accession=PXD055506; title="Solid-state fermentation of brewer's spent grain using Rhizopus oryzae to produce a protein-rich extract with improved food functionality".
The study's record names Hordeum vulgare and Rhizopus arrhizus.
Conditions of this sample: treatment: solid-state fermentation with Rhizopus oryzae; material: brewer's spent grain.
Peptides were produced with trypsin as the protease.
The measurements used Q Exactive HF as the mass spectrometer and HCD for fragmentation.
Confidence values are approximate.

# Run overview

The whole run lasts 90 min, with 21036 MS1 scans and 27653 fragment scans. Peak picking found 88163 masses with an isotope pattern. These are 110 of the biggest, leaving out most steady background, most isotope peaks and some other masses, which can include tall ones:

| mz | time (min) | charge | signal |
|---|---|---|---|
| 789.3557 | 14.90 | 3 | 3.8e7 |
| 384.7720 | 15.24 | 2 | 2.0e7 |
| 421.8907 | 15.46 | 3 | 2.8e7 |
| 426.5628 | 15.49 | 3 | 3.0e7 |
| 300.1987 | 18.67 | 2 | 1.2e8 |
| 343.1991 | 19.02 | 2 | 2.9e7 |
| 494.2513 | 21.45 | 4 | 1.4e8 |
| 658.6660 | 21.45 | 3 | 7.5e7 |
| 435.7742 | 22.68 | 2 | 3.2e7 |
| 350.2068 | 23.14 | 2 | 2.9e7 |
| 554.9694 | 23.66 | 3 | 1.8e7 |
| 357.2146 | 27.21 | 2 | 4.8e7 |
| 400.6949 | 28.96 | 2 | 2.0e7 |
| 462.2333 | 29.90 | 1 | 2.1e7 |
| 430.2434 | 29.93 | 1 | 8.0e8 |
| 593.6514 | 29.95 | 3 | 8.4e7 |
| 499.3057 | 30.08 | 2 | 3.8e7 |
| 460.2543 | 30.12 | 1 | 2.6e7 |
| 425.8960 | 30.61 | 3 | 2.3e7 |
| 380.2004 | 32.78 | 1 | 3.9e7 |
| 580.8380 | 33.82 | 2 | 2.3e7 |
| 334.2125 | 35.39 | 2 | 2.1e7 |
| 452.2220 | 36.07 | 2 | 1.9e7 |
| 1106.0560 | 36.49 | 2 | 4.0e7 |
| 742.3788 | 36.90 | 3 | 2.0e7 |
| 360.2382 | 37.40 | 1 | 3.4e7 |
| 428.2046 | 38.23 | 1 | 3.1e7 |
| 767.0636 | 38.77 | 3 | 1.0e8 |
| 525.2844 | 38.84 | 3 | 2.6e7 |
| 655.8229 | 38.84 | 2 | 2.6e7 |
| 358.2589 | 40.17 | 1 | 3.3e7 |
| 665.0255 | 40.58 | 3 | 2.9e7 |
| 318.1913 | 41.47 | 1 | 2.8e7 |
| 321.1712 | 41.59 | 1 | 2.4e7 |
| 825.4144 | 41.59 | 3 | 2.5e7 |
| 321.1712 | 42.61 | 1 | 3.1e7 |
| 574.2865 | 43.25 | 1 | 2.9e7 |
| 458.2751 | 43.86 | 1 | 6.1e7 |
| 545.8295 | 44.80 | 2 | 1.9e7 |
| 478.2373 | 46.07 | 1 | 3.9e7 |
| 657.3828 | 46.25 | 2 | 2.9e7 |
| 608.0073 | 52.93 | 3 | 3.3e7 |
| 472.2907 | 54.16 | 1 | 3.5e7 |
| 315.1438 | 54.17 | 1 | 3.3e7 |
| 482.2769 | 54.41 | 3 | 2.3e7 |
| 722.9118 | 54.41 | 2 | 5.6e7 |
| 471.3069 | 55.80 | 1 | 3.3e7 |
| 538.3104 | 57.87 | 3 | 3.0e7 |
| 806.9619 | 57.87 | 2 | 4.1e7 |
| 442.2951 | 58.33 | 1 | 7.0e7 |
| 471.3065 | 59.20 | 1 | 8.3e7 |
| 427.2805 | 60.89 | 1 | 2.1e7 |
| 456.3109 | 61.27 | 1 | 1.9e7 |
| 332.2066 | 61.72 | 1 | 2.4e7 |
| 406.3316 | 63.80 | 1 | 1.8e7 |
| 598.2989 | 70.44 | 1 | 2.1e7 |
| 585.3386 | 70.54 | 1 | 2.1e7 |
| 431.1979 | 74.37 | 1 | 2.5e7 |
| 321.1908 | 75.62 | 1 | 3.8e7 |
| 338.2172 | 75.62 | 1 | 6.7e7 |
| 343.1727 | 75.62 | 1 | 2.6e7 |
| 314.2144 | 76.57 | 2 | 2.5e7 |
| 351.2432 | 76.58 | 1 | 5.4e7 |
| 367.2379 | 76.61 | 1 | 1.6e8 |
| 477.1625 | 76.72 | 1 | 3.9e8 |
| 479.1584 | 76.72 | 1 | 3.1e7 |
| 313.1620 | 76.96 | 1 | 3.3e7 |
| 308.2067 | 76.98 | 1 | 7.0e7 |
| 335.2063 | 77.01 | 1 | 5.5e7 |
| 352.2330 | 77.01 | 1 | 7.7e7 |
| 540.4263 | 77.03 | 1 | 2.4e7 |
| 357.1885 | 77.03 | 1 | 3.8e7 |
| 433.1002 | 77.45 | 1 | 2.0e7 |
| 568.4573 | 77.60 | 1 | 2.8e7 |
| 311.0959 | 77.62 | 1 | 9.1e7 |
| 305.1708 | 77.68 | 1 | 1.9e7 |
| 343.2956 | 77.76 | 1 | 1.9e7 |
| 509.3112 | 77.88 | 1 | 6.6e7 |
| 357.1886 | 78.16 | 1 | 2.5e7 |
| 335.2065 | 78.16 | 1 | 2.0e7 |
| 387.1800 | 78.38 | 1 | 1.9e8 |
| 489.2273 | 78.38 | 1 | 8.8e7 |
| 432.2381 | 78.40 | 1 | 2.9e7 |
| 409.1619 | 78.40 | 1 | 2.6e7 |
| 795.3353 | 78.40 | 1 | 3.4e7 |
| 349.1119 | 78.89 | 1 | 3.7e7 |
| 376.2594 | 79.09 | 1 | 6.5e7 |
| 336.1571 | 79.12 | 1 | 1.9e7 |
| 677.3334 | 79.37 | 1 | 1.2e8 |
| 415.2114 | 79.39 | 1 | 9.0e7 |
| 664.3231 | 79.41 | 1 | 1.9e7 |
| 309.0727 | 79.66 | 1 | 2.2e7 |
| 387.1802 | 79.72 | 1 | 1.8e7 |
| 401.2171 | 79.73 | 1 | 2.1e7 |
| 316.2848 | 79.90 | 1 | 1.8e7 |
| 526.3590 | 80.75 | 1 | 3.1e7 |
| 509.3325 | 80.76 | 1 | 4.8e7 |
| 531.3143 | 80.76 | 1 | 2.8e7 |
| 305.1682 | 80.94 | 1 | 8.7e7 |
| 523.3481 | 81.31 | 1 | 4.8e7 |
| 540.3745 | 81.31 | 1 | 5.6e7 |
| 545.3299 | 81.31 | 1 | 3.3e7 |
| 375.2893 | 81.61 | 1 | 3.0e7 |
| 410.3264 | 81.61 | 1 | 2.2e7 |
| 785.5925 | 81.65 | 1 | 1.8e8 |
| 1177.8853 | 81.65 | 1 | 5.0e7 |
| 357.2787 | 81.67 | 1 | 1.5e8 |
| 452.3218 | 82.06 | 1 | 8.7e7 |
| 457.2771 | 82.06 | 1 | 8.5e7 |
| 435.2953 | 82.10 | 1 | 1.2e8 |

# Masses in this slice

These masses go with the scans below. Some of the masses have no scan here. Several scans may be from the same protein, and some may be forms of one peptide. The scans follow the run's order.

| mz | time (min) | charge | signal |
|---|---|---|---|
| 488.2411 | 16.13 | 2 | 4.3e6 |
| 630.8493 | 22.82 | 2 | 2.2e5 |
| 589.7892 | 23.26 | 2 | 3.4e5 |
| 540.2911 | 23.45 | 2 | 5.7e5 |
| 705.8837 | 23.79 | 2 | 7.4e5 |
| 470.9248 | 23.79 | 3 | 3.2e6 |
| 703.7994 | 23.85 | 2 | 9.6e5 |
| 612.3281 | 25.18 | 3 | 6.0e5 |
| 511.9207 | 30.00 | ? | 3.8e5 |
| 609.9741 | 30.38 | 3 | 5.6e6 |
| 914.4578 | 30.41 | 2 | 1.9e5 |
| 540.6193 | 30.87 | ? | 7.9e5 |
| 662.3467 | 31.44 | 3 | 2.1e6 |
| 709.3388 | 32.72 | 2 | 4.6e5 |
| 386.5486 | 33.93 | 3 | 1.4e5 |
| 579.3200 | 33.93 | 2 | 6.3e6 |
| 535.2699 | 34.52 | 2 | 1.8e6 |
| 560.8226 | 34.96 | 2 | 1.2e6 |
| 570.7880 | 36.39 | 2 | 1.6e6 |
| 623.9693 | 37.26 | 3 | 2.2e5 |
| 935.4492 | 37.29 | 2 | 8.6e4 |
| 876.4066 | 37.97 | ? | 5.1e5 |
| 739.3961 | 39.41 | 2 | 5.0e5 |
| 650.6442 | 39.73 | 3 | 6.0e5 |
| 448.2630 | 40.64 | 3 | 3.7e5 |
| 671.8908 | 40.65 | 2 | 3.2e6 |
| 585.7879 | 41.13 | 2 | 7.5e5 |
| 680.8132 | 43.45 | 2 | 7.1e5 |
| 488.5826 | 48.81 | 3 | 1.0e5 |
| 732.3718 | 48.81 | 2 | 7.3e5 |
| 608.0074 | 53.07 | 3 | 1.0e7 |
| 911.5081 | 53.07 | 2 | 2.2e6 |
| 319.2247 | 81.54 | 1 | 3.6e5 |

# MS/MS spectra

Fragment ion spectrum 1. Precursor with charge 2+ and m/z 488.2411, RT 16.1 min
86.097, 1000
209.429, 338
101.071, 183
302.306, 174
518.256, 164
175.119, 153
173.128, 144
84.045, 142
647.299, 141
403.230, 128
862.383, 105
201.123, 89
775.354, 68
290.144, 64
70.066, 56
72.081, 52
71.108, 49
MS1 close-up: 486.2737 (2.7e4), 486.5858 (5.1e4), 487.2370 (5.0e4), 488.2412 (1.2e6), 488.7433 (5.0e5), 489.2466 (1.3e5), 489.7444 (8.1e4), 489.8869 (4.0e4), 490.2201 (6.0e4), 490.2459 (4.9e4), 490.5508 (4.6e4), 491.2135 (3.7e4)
Annotation: 175.12 [y1+ +R]; 290.14 [y2+ +D]; 403.23 [y3+ +I]; 518.26 [y4+ +D]; 647.30 [y5+ +E]; 775.35 [y6+ +Q]; 862.38 [y7+ +S]; 201.12 [b2+ +LS]; 173.13 [a2+]; 84.05 [immonium E-H2O]; 86.10 [immonium L/I]; 101.07 [immonium Q]
Suggested sequence: LSQEDIDR - secure
Source protein: non-chaperonin molecular chaperone ATPase (G6F51_005698, A0A9P7CB30)

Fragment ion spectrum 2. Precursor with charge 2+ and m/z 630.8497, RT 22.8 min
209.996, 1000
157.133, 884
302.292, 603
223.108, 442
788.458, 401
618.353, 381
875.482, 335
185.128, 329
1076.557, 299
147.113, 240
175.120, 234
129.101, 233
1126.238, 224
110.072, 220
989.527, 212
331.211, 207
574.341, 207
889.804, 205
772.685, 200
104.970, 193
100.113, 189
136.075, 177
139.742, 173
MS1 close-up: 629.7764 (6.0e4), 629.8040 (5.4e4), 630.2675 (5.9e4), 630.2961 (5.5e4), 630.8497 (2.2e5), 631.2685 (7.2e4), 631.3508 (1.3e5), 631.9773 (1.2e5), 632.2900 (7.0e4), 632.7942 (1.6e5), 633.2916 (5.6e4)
Annotation: 175.12 [y1+ +R]; 331.21 [y3+ +GV]; 618.35 [y6+ +TSV]; 788.46 [y8+ +GI]; 875.48 [y9+ +S]; 989.53 [y10+ +N]; 1076.56 [y11+ +S]; 185.13 [b2+ +AI]; 157.13 [a2+]
Suggested sequence: AISNSGITSVGVR - secure
Source protein: Proteasome subunit alpha type (G6F64_001390, A0A9P6XIB2)

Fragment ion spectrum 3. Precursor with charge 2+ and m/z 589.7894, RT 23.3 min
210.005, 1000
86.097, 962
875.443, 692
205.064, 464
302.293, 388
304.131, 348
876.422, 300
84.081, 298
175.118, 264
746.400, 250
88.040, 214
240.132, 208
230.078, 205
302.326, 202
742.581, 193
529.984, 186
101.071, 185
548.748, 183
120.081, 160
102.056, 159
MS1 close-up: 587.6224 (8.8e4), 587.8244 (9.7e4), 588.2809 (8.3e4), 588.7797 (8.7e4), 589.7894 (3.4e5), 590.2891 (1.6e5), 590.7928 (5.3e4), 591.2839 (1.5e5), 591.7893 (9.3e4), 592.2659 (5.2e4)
Annotation: 175.12 [y1+ +R]; 746.40 [y6+]; 875.44 [y7+ +E]; 205.06 [b2+ +M[Oxidation]G]; 304.13 [b3+ +V]; 240.13 [b3-CH4SO+]; 86.10 [immonium L/I]; 102.06 [immonium E]
Suggested sequence: M[Oxidation]GVELTVEER - favoured
Source protein: 14-3-3 domain-containing protein (G6F64_005429, A0A9P6XAL5), if the peptide is right

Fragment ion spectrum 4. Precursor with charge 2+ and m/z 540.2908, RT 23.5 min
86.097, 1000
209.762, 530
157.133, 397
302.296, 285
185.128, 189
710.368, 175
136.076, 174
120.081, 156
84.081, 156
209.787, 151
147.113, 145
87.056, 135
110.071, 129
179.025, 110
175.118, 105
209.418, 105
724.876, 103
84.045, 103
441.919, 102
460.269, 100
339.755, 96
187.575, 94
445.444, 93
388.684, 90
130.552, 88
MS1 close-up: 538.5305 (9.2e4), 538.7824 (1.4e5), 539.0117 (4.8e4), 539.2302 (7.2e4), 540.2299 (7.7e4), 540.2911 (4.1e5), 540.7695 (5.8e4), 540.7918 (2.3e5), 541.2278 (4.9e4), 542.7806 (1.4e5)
Annotation: 147.11 [y1+ +K]; 460.27 [y4+ +DVV]; 710.37 [y6+ +YS]; 185.13 [b2+ +AI]; 157.13 [a2+]; 84.08 [immonium K-NH3]; 86.10 [immonium L/I]; 87.06 [immonium N]; 136.08 [immonium Y]
Suggested sequence: AINAYSDVVK - outside chance; else ALNAYSDVVK - outside chance
Source protein: a variant or close relative of Large ribosomal subunit protein uL4 C-terminal domain-containing protein (G6F64_007522, A0A9P6X6R0), if the peptide is right

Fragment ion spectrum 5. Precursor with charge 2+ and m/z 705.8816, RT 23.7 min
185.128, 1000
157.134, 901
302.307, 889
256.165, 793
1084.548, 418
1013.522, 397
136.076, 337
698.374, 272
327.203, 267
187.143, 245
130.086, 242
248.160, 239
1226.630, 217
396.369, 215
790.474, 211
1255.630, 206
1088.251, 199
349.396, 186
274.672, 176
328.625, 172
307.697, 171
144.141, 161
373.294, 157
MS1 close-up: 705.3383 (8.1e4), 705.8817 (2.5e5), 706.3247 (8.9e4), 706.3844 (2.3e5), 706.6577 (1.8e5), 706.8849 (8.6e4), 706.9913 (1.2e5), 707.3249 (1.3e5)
Annotation: 248.16 [y2+ +TK]; 698.37 [y6+]; 1013.52 [y9+ +SID]; 1084.55 [y10+ +A]; 1226.63 [y12+ +AA]; 185.13 [b2+ +AL]; 256.17 [b3+ +A]; 327.20 [b4+ +A]; 130.09 [y1-NH3+]; 157.13 [a2+]
Suggested sequence: ALAAASIDHLAETK - probable
Source protein: CipC protein (G6F51_004274, A0A9P7CDF4)

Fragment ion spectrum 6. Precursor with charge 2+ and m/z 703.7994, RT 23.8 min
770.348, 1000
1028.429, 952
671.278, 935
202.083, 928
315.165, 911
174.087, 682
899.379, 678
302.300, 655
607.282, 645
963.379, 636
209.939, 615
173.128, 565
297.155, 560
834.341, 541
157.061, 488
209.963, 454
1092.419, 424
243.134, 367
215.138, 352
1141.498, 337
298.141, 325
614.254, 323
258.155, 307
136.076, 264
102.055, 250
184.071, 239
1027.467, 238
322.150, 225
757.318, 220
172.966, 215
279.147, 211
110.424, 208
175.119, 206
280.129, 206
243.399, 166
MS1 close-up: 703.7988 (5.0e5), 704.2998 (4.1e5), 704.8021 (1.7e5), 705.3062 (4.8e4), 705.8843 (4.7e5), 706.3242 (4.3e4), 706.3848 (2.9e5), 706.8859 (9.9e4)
Annotation: 175.12 [y1+ +R]; 322.15 [y2+ +M[Oxidation]]; 614.25 [y4+ +YE]; 671.28 [y5+ +G]; 834.34 [y6+ +Y]; 963.38 [y7+ +E]; 1092.42 [y8+ +E]; 202.08 [b2+ +NS]; 315.17 [b3+ +L]; 258.16 [y2-CH4SO+]; 607.28 [y5-CH4SO+]; 770.35 [y6-CH4SO+]; 899.38 [y7-CH4SO+]; 1028.43 [y8-CH4SO+]; 184.07 [b2-H2O+]; 297.16 [b3-H2O+]; 298.14 [b3-NH3+]; 174.09 [a2+]; 215.14 [internal-LE-CO]; 243.13 [internal-LE]; 102.06 [immonium E]; 136.08 [immonium Y]
Suggested sequence: NSLEEYGYEM[Oxidation]R - secure
Source protein: Heat shock protein 70 (G6F51_003227, A0A9P7CEK9)

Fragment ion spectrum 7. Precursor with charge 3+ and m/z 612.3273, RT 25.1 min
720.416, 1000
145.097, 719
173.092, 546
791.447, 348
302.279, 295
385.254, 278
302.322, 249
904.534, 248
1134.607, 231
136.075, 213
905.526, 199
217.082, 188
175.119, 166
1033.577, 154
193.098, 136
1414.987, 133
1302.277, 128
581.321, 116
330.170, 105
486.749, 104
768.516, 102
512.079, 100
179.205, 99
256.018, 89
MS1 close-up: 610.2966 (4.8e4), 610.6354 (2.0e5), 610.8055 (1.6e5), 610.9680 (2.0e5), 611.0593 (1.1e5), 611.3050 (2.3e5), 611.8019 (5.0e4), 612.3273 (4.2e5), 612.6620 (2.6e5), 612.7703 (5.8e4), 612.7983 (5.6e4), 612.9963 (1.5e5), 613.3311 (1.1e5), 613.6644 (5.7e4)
Annotation: 175.12 [y1+ +R]; 385.25 [y3+ +PI]; 720.42 [y6+ +PTH]; 791.45 [y7+ +A]; 904.53 [y8+ +L]; 1033.58 [y9+ +E]; 1134.61 [y10+ +T]; 173.09 [b2+ +TA]; 145.10 [a2+]; 217.08 [internal-TD]
Suggested sequence: TATDIAQTELAPTHPIR - secure
Source protein: 14-3-3 domain-containing protein (G6F64_005429, A0A9P6XAL5)

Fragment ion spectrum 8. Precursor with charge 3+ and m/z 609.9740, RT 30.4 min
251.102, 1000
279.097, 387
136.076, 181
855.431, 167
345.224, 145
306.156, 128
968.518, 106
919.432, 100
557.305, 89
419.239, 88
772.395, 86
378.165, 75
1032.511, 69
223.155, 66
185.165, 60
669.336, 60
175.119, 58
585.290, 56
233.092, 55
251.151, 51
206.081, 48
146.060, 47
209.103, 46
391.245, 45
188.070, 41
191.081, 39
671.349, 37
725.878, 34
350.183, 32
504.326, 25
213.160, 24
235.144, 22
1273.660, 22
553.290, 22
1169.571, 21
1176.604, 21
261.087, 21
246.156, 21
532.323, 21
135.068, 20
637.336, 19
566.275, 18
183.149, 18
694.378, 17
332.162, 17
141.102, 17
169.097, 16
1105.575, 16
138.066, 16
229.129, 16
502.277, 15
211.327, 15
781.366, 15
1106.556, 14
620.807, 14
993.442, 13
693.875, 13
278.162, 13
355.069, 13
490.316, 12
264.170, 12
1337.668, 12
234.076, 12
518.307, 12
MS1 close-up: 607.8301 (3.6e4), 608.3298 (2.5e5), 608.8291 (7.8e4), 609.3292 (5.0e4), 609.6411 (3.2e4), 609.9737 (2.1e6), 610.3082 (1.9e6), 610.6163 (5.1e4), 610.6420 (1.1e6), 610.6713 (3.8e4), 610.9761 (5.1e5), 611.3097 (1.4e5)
Annotation: 175.12 [y1+ +R]; 246.16 [y2+ +A]; 345.22 [y3+ +V]; 557.31 [y5+ +PD]; 671.35 [y6+ +N]; 772.40 [y7+ +T]; 919.43 [y8+ +M[Oxidation]]; 1032.51 [y9+ +I]; 1169.57 [y10+ +H]; 585.29 [y10++]; 620.81 [y11++ +A]; 1337.67 [y12+ +P]; 669.34 [y12++]; 725.88 [y13++ +L]; 279.10 [b2+ +DY]; 378.17 [b3+ +V]; 229.13 [y2-NH3+]; 855.43 [y8-CH4SO+]; 968.52 [y9-CH4SO+]; 1105.58 [y10-CH4SO+]; 553.29 [y10-CH4SO++]; 1176.60 [y11-CH4SO+]; 1273.66 [y12-CH4SO+]; 637.34 [y12-CH4SO++]; 693.88 [y13-CH4SO++]; 261.09 [b2-H2O+]; 251.10 [a2+]; 141.10 [internal-PA-CO]; 169.10 [internal-PA]; 185.17 [internal-VL-CO]; 209.10 [internal-AH]; 213.16 [internal-VL]; 223.16 [internal-HI-CO]; 251.15 [internal-HI]; 306.16 [internal-PAH]; 419.24 [internal-LPAH]; 566.28 [internal-PAHIM[Oxidation]]; 136.08 [immonium Y]; 694.38 [y13-CH4SO++ isotope]
Suggested sequence: DYVLPAHIM[Oxidation]TNPDVAR - secure
Source protein: Large ribosomal subunit protein uL4 C-terminal domain-containing protein (G6F64_007522, A0A9P6X6R0)

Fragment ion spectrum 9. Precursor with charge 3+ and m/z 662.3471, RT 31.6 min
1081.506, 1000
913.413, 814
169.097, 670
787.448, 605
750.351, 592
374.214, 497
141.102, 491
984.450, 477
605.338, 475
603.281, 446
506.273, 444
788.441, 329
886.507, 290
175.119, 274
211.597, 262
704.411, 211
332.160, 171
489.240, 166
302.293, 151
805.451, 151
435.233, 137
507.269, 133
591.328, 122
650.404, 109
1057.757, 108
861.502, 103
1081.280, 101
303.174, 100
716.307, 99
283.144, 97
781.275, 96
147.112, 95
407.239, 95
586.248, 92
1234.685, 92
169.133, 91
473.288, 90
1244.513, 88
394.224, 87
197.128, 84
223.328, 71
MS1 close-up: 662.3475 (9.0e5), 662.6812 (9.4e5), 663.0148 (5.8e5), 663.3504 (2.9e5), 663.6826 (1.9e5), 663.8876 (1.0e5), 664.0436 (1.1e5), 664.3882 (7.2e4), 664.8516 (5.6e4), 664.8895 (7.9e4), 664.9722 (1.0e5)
Annotation: 175.12 [y1+ +R]; 303.17 [y2+ +Q]; 374.21 [y3+ +A]; 489.24 [y4+ +D]; 603.28 [y5+ +N]; 750.35 [y6+ +F]; 913.41 [y7+ +Y]; 984.45 [y8+ +A]; 1081.51 [y9+ +P]; 197.13 [b2+ +PV]; 435.23 [b4+ +TH]; 506.27 [b5+ +A]; 605.34 [b6+ +V]; 704.41 [b7+ +V]; 805.45 [b8+ +T]; 586.25 [y5-NH3+]; 787.45 [b8-H2O+]; 394.22 [b8-H2O++]; 886.51 [b9-H2O+]; 169.13 [a2+]; 407.24 [a4+]; 141.10 [internal-PA-CO]; 169.10 [internal-PA]; 332.16 [internal-PAY]
Suggested sequence: PVTHAVVTVPAYFNDAQR - secure
Source protein: non-chaperonin molecular chaperone ATPase (G6F51_005698, A0A9P7CB30)

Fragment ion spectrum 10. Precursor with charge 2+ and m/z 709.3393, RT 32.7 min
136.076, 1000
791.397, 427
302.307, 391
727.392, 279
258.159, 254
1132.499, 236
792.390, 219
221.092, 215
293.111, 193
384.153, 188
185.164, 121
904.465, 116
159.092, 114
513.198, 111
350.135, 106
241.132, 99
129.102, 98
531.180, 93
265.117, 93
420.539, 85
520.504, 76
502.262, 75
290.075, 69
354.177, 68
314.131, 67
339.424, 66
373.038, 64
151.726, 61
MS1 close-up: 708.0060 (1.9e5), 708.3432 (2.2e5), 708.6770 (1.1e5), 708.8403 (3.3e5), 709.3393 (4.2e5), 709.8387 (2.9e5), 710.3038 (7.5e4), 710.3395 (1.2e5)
Annotation: 791.40 [y7+]; 221.09 [b2+ +YG]; 384.15 [b3+ +Y]; 513.20 [b4+ +E]; 129.10 [y1-H2O+]; 265.12 [internal-YE-CO]; 293.11 [internal-YE]; 350.14 [internal-GYE]; 136.08 [immonium Y]
Suggested sequence: YGYEIPTDM[Oxidation]LAK selected as M+1 - favoured
Source protein: Proteasome subunit alpha type (G6F64_001390, A0A9P6XIB2), if the peptide is right

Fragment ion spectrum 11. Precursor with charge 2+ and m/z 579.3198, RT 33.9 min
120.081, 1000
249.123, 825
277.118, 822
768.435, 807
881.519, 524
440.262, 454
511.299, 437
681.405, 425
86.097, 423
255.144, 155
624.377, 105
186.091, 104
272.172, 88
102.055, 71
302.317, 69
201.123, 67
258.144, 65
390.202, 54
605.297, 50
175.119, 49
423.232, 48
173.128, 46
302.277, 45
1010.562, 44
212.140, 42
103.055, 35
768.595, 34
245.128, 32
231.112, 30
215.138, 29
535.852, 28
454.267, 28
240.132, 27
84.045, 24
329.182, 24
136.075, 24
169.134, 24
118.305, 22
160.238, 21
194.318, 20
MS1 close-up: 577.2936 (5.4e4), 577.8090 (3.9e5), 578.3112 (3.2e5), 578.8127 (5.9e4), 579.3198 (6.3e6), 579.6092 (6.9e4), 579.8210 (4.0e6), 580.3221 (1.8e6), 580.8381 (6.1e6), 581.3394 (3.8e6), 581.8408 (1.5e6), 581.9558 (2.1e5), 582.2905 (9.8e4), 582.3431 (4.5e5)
Annotation: 175.12 [y1+ +R]; 272.17 [y2+ +P]; 440.26 [y4+ +PA]; 511.30 [y5+ +A]; 624.38 [y6+ +I]; 681.41 [y7+ +G]; 768.44 [y8+ +S]; 881.52 [y9+ +L]; 1010.56 [y10+ +E]; 277.12 [b2+ +FE]; 390.20 [b3+ +L]; 255.14 [y2-NH3+]; 423.23 [y4-NH3+]; 249.12 [a2+]; 173.13 [internal-LS-CO]; 201.12 [internal-LS]; 240.13 [internal-APA]; 258.14 [internal-LSG]; 329.18 [internal-SGIA]; 84.05 [immonium E-H2O]; 86.10 [immonium L/I]; 102.06 [immonium E]; 120.08 [immonium F]
Suggested sequence: FELSGIAPAPR - secure
Source protein: non-chaperonin molecular chaperone ATPase (G6F51_005698, A0A9P7CB30)

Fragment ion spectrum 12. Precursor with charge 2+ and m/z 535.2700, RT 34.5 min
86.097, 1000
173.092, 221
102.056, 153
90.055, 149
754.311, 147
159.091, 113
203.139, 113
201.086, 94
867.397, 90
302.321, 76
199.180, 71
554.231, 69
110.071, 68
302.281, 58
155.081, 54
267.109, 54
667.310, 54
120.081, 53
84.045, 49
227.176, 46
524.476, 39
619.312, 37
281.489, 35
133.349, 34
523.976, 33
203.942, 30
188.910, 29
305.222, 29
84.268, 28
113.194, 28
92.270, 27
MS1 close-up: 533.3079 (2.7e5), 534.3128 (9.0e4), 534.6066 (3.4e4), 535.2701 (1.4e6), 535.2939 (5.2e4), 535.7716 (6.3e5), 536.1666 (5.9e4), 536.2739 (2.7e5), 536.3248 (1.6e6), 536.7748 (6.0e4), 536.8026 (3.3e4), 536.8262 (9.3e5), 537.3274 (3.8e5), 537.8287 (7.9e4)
Annotation: 90.06 [y1+ +A]; 203.14 [y2+ +L]; 201.09 [b2+ +AE]; 754.31 [b6+]; 867.40 [b7+ +L]; 173.09 [a2+]; 199.18 [internal-LL-CO]; 227.18 [internal-LL]; 267.11 [internal-HE]; 554.23 [internal-EWTH]; 84.05 [immonium E-H2O]; 86.10 [immonium L/I]; 102.06 [immonium E]; 110.07 [immonium H]; 159.09 [immonium W]
Suggested sequence: AEWTHELLA - probable
Source protein: CipC protein (G6F51_004274, A0A9P7CDF4)

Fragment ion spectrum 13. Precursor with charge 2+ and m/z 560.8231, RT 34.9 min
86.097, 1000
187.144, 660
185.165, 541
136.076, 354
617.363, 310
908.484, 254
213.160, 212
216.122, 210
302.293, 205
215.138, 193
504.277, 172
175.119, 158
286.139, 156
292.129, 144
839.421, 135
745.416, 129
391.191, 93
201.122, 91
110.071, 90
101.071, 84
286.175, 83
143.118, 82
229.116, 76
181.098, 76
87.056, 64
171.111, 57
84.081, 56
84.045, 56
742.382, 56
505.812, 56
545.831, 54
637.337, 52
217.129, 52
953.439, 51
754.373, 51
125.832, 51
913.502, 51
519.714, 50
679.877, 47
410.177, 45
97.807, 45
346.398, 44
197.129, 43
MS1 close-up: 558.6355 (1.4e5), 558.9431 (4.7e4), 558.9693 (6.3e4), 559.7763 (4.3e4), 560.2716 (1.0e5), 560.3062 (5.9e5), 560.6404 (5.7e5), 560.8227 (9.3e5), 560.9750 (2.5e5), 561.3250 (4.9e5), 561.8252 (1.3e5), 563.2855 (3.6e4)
Annotation: 175.12 [y1+ +R]; 391.19 [y3+ +TD]; 745.42 [y6+ +QLL]; 908.48 [y7+ +Y]; 213.16 [b2+ +VI]; 504.28 [b4+ +YQ]; 617.36 [b5+ +L]; 185.17 [a2+]; 187.14 [internal-LT-CO]; 197.13 [internal-LT-H2O]; 215.14 [internal-LT]; 292.13 [internal-YQ]; 84.05 [immonium Q-NH3]; 86.10 [immonium L/I]; 101.07 [immonium Q]; 136.08 [immonium Y]
Suggested sequence: VIYQLLTDR - secure
Source protein: alpha-amylase (G6F51_001942, A0A9P6YKW1)

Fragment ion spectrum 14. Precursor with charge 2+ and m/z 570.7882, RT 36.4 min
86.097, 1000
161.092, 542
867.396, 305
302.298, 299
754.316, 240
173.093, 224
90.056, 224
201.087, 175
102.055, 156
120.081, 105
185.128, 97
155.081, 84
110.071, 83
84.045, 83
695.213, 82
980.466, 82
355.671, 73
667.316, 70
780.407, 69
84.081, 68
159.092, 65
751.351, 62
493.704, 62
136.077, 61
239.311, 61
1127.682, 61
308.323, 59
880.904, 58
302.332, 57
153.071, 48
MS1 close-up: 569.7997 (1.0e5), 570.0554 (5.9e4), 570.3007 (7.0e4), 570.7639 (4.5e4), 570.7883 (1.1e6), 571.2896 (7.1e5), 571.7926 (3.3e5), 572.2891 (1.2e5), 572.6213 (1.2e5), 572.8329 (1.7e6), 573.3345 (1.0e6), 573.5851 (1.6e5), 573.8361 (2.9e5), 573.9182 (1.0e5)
Relative to scan 12, the neutral mass is about 71.04 Da heavier. The peaks in common include scan 12's b2+, b6+, b7+ and y1+.
Annotation: 90.06 [y1+ +A]; 161.09 [y2+ +A]; 201.09 [b2+ +AE]; 754.32 [b6+]; 867.40 [b7+ +L]; 173.09 [a2+]; 185.13 [internal-LA]; 84.05 [immonium E-H2O]; 86.10 [immonium L/I]; 102.06 [immonium E]; 110.07 [immonium H]; 159.09 [immonium W]
Suggested sequence: AEWTHELLAA - secure
Source protein: CipC protein (G6F51_004274, A0A9P7CDF4)

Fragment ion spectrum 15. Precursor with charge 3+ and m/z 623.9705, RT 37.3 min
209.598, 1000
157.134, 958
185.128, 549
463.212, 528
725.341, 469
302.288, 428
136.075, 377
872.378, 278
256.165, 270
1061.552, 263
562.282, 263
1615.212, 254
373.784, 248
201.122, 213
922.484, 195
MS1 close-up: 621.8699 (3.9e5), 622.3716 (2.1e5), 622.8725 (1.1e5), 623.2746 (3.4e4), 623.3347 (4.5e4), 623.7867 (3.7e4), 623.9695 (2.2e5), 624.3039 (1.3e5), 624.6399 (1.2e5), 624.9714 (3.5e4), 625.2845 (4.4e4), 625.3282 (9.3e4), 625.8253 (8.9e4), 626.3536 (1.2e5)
Annotation: 463.21 [y4+]; 562.28 [y5+ +V]; 725.34 [y6+ +Y]; 872.38 [y7+ +M[Oxidation]]; 185.13 [b2+ +AL]; 256.17 [b3+ +A]; 157.13 [a2+]; 136.08 [immonium Y]
Suggested sequence: ALAESGADVAIM[Oxidation]YVSNDK - probable
Source protein: NAD(P)-binding protein (G6F51_005298, A0A9P6XKY4)

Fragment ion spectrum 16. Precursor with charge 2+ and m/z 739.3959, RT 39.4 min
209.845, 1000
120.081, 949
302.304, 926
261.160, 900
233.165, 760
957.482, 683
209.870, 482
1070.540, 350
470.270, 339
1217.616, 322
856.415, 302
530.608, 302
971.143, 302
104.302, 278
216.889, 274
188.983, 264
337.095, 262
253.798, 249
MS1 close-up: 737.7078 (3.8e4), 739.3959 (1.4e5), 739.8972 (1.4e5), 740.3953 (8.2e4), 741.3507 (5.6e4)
Annotation: 470.27 [y4+]; 856.42 [y8+]; 957.48 [y9+ +T]; 1070.54 [y10+ +L]; 1217.62 [y11+ +F]; 261.16 [b2+ +FL]; 233.17 [a2+]; 120.08 [immonium F]
Suggested sequence: FLFLTNNSAPTPR - probable
Source protein: 4-nitrophenylphosphatase (G6F51_008229, A0A9P7C921)

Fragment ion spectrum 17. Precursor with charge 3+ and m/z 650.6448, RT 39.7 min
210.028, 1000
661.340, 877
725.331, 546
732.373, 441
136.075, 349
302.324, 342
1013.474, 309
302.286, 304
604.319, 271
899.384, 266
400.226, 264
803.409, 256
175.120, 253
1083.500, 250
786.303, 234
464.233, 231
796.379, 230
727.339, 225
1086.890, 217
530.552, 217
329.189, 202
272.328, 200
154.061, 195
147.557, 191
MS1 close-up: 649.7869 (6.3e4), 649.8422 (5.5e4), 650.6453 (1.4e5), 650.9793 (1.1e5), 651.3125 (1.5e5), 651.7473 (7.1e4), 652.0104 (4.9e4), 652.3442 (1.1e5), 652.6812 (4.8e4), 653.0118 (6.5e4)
Annotation: 175.12 [y1+ +R]; 464.23 [y4+ +AAM[Oxidation]]; 725.33 [y7+ +GGF]; 796.38 [y8+ +A]; 786.30 [b6+]; 899.38 [b7+ +L]; 1083.50 [b9+ +LA]; 400.23 [y4-CH4SO+]; 604.32 [y6-CH4SO+]; 661.34 [y7-CH4SO+]; 732.37 [y8-CH4SO+]; 803.41 [y9-CH4SO+]
Suggested sequence: AEW[Dioxidation]THELLAAAGGFAAM[Oxidation]R - outside chance
Source protein: CipC protein (G6F51_004274, A0A9P7CDF4), if the peptide is right

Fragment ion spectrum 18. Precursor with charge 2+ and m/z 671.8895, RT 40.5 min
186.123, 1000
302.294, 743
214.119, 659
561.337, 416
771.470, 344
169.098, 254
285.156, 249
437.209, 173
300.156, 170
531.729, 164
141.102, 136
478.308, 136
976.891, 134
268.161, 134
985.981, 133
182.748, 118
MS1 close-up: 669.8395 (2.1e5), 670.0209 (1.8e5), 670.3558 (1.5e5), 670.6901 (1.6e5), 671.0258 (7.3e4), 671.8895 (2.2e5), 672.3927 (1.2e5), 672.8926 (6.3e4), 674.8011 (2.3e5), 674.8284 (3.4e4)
Annotation: 561.34 [y5+]; 771.47 [y7+ +PL]; 214.12 [b2+ +NV]; 285.16 [b3+ +A]; 186.12 [a2+]; 141.10 [internal-PA-CO]; 169.10 [internal-PA]
Suggested sequence: NVASTVPLPAVFK - probable
Source protein: Large ribosomal subunit protein uL4 C-terminal domain-containing protein (G6F64_007522, A0A9P6X6R0)

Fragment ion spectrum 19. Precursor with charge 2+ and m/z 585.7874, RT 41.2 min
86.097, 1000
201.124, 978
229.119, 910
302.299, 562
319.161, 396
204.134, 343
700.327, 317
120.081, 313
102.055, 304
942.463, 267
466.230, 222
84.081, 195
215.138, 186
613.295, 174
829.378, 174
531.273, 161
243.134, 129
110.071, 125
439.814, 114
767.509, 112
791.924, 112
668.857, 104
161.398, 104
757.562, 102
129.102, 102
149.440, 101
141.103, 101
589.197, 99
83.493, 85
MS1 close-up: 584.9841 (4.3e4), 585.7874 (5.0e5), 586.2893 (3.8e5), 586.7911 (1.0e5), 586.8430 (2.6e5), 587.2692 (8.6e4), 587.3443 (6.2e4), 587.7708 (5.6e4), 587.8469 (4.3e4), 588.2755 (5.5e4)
Annotation: 204.13 [y2+ +GK]; 319.16 [y3+ +N[Deamidated]]; 466.23 [y4+ +F]; 613.30 [y5+ +F]; 700.33 [y6+ +S]; 829.38 [y7+ +E]; 942.46 [y8+ +I]; 229.12 [b2+ +VE]; 129.10 [y1-H2O+]; 201.12 [a2+]; 215.14 [internal-EI-CO]; 243.13 [internal-EI]; 84.08 [immonium K-NH3]; 86.10 [immonium L/I]; 102.06 [immonium E]; 120.08 [immonium F]
Suggested sequence: VEIESFFN[Deamidated]GK - secure
Source protein: non-chaperonin molecular chaperone ATPase (G6F51_005698, A0A9P7CB30)

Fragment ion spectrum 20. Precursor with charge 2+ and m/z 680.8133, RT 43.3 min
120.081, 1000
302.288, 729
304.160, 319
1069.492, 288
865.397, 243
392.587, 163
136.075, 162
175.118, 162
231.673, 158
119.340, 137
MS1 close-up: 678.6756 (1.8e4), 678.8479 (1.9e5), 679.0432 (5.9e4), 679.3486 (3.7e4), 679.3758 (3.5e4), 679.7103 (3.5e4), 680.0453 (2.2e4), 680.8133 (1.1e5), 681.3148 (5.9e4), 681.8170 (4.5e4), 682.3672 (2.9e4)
Annotation: 175.12 [y1+ +R]; 304.16 [y2+ +E]; 865.40 [y7+]; 1069.49 [y9+ +GF]; 120.08 [immonium F]
Suggested sequence: SGFGFVEFADER - probable
Source protein: RRM domain-containing protein (G6F64_005843, A0A9P6X9V2)

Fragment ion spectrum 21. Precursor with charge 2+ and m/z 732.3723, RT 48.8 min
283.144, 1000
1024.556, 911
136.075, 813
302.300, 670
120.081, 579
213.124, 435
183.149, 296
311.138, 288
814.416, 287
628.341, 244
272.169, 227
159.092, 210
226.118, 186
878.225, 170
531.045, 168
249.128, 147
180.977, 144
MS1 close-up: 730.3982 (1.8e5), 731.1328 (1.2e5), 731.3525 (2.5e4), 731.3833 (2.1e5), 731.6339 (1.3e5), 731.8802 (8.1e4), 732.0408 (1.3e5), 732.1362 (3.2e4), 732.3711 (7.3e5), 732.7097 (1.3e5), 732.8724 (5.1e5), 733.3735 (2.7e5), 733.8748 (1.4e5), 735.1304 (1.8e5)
Annotation: 272.17 [y2+ +PR]; 628.34 [y5+ +NEL]; 814.42 [y6+ +W]; 1024.56 [y8+ +PI]; 311.14 [b2+ +YF]; 283.14 [a2+]; 120.08 [immonium F]; 136.08 [immonium Y]; 159.09 [immonium W]
Suggested sequence: YFEPIWNELPR - secure
Source protein: Adenylosuccinate lyase (G6F64_008470, A0A9P6X5D4)

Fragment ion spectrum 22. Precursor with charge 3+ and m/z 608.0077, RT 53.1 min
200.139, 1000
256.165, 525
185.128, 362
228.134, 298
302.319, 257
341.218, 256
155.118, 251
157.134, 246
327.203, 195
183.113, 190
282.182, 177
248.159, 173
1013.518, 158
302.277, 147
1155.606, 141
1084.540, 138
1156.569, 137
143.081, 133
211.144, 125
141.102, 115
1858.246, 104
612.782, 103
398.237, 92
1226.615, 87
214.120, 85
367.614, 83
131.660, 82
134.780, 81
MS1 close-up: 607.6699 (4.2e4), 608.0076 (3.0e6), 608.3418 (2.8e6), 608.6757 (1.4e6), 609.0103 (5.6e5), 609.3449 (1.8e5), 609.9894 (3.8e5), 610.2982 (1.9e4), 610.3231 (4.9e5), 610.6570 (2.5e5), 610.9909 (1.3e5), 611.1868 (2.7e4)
Relative to scan 5, this peptide measures about 411.25 Da heavier. The peaks in common include that scan's y2+, y9+ and y12+.
Annotation: 248.16 [y2+ +TK]; 1013.52 [y9+]; 1155.61 [y11+ +AA]; 1226.62 [y12+ +A]; 228.13 [b2+ +NL]; 341.22 [b3+ +L]; 200.14 [a2+]; 214.12 [internal-AAA]; 256.17 [internal-LAA]; 327.20 [internal-AALA]
Suggested sequence: NLLAALAAASIDHLAETK - probable
Source protein: CipC protein (G6F51_004274, A0A9P7CDF4)

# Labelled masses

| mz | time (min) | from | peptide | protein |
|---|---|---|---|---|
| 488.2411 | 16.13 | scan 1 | LSQEDIDR | non-chaperonin molecular chaperone ATPase (A0A9P7CB30) |
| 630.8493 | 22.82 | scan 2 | AISNSGITSVGVR | Proteasome subunit alpha type (A0A9P6XIB2) |
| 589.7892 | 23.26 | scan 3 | M[Oxidation]GVELTVEER (uncertain) | 14-3-3 domain-containing protein (A0A9P6XAL5), if the peptide is right |
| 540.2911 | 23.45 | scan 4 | AINAYSDVVK (only a guess) | a variant or close relative of Large ribosomal subunit protein uL4 C-terminal domain-containing protein (A0A9P6X6R0), if the peptide is right |
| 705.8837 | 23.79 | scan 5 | ALAAASIDHLAETK | CipC protein (A0A9P7CDF4) |
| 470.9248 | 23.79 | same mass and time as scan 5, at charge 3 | ALAAASIDHLAETK | CipC protein (A0A9P7CDF4) |
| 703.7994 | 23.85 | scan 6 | NSLEEYGYEM[Oxidation]R | Heat shock protein 70 (A0A9P7CEK9) |
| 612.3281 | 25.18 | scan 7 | TATDIAQTELAPTHPIR | 14-3-3 domain-containing protein (A0A9P6XAL5) |
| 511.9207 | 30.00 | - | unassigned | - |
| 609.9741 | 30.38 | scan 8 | DYVLPAHIM[Oxidation]TNPDVAR | Large ribosomal subunit protein uL4 C-terminal domain-containing protein (A0A9P6X6R0) |
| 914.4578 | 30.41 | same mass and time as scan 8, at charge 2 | DYVLPAHIM[Oxidation]TNPDVAR | Large ribosomal subunit protein uL4 C-terminal domain-containing protein (A0A9P6X6R0) |
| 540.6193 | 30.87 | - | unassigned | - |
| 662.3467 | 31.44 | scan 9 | PVTHAVVTVPAYFNDAQR | non-chaperonin molecular chaperone ATPase (A0A9P7CB30) |
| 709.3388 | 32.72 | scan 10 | YGYEIPTDM[Oxidation]LAK selected as M+1 (uncertain) | Proteasome subunit alpha type (A0A9P6XIB2), if the peptide is right |
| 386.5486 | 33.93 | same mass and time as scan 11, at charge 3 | FELSGIAPAPR | non-chaperonin molecular chaperone ATPase (A0A9P7CB30) |
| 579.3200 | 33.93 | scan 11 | FELSGIAPAPR | non-chaperonin molecular chaperone ATPase (A0A9P7CB30) |
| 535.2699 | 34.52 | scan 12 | AEWTHELLA | CipC protein (A0A9P7CDF4) |
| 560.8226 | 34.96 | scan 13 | VIYQLLTDR | alpha-amylase (A0A9P6YKW1) |
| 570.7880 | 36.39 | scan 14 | AEWTHELLAA | CipC protein (A0A9P7CDF4) |
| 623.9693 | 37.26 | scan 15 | ALAESGADVAIM[Oxidation]YVSNDK | NAD(P)-binding protein (A0A9P6XKY4) |
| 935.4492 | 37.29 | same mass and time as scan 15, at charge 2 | ALAESGADVAIM[Oxidation]YVSNDK | NAD(P)-binding protein (A0A9P6XKY4) |
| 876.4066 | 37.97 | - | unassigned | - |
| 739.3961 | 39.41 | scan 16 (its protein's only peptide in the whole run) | FLFLTNNSAPTPR | 4-nitrophenylphosphatase (A0A9P7C921) (rests on one peptide) |
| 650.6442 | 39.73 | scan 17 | AEW[Dioxidation]THELLAAAGGFAAM[Oxidation]R (only a guess) | CipC protein (A0A9P7CDF4), if the peptide is right |
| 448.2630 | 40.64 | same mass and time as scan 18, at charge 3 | NVASTVPLPAVFK | Large ribosomal subunit protein uL4 C-terminal domain-containing protein (A0A9P6X6R0) |
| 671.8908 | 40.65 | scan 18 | NVASTVPLPAVFK | Large ribosomal subunit protein uL4 C-terminal domain-containing protein (A0A9P6X6R0) |
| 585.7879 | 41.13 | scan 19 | VEIESFFN[Deamidated]GK | non-chaperonin molecular chaperone ATPase (A0A9P7CB30) |
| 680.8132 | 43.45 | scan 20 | SGFGFVEFADER | RRM domain-containing protein (A0A9P6X9V2) |
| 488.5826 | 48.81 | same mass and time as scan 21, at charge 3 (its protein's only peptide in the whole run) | YFEPIWNELPR | Adenylosuccinate lyase (A0A9P6X5D4) (rests on one peptide) |
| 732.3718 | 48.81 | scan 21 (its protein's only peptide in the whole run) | YFEPIWNELPR | Adenylosuccinate lyase (A0A9P6X5D4) (rests on one peptide) |
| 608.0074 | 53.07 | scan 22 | NLLAALAAASIDHLAETK | CipC protein (A0A9P7CDF4) |
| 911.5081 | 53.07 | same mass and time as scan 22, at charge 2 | NLLAALAAASIDHLAETK | CipC protein (A0A9P7CDF4) |
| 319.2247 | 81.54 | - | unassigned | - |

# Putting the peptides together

- Scans 1, 9, 11 and 19: 4 peptides of non-chaperonin molecular chaperone ATPase (G6F51_005698, A0A9P7CB30). These scans cover residues 168-185, 312-321, 487-497 and 538-545 of its 1114 residues.
- Scans 5, 12, 14 and 22: 4 peptides of CipC protein (G6F51_004274, A0A9P7CDF4). These scans cover residues 18-27 and 57-74 of its 104 residues. Scan 17 may belong here too.
- Scans 8 and 18: 2 peptides of Large ribosomal subunit protein uL4 C-terminal domain-containing protein (G6F64_007522, A0A9P6X6R0). These scans cover residues 20-32 and 279-294 of its 380 residues. Scan 4 may belong here too.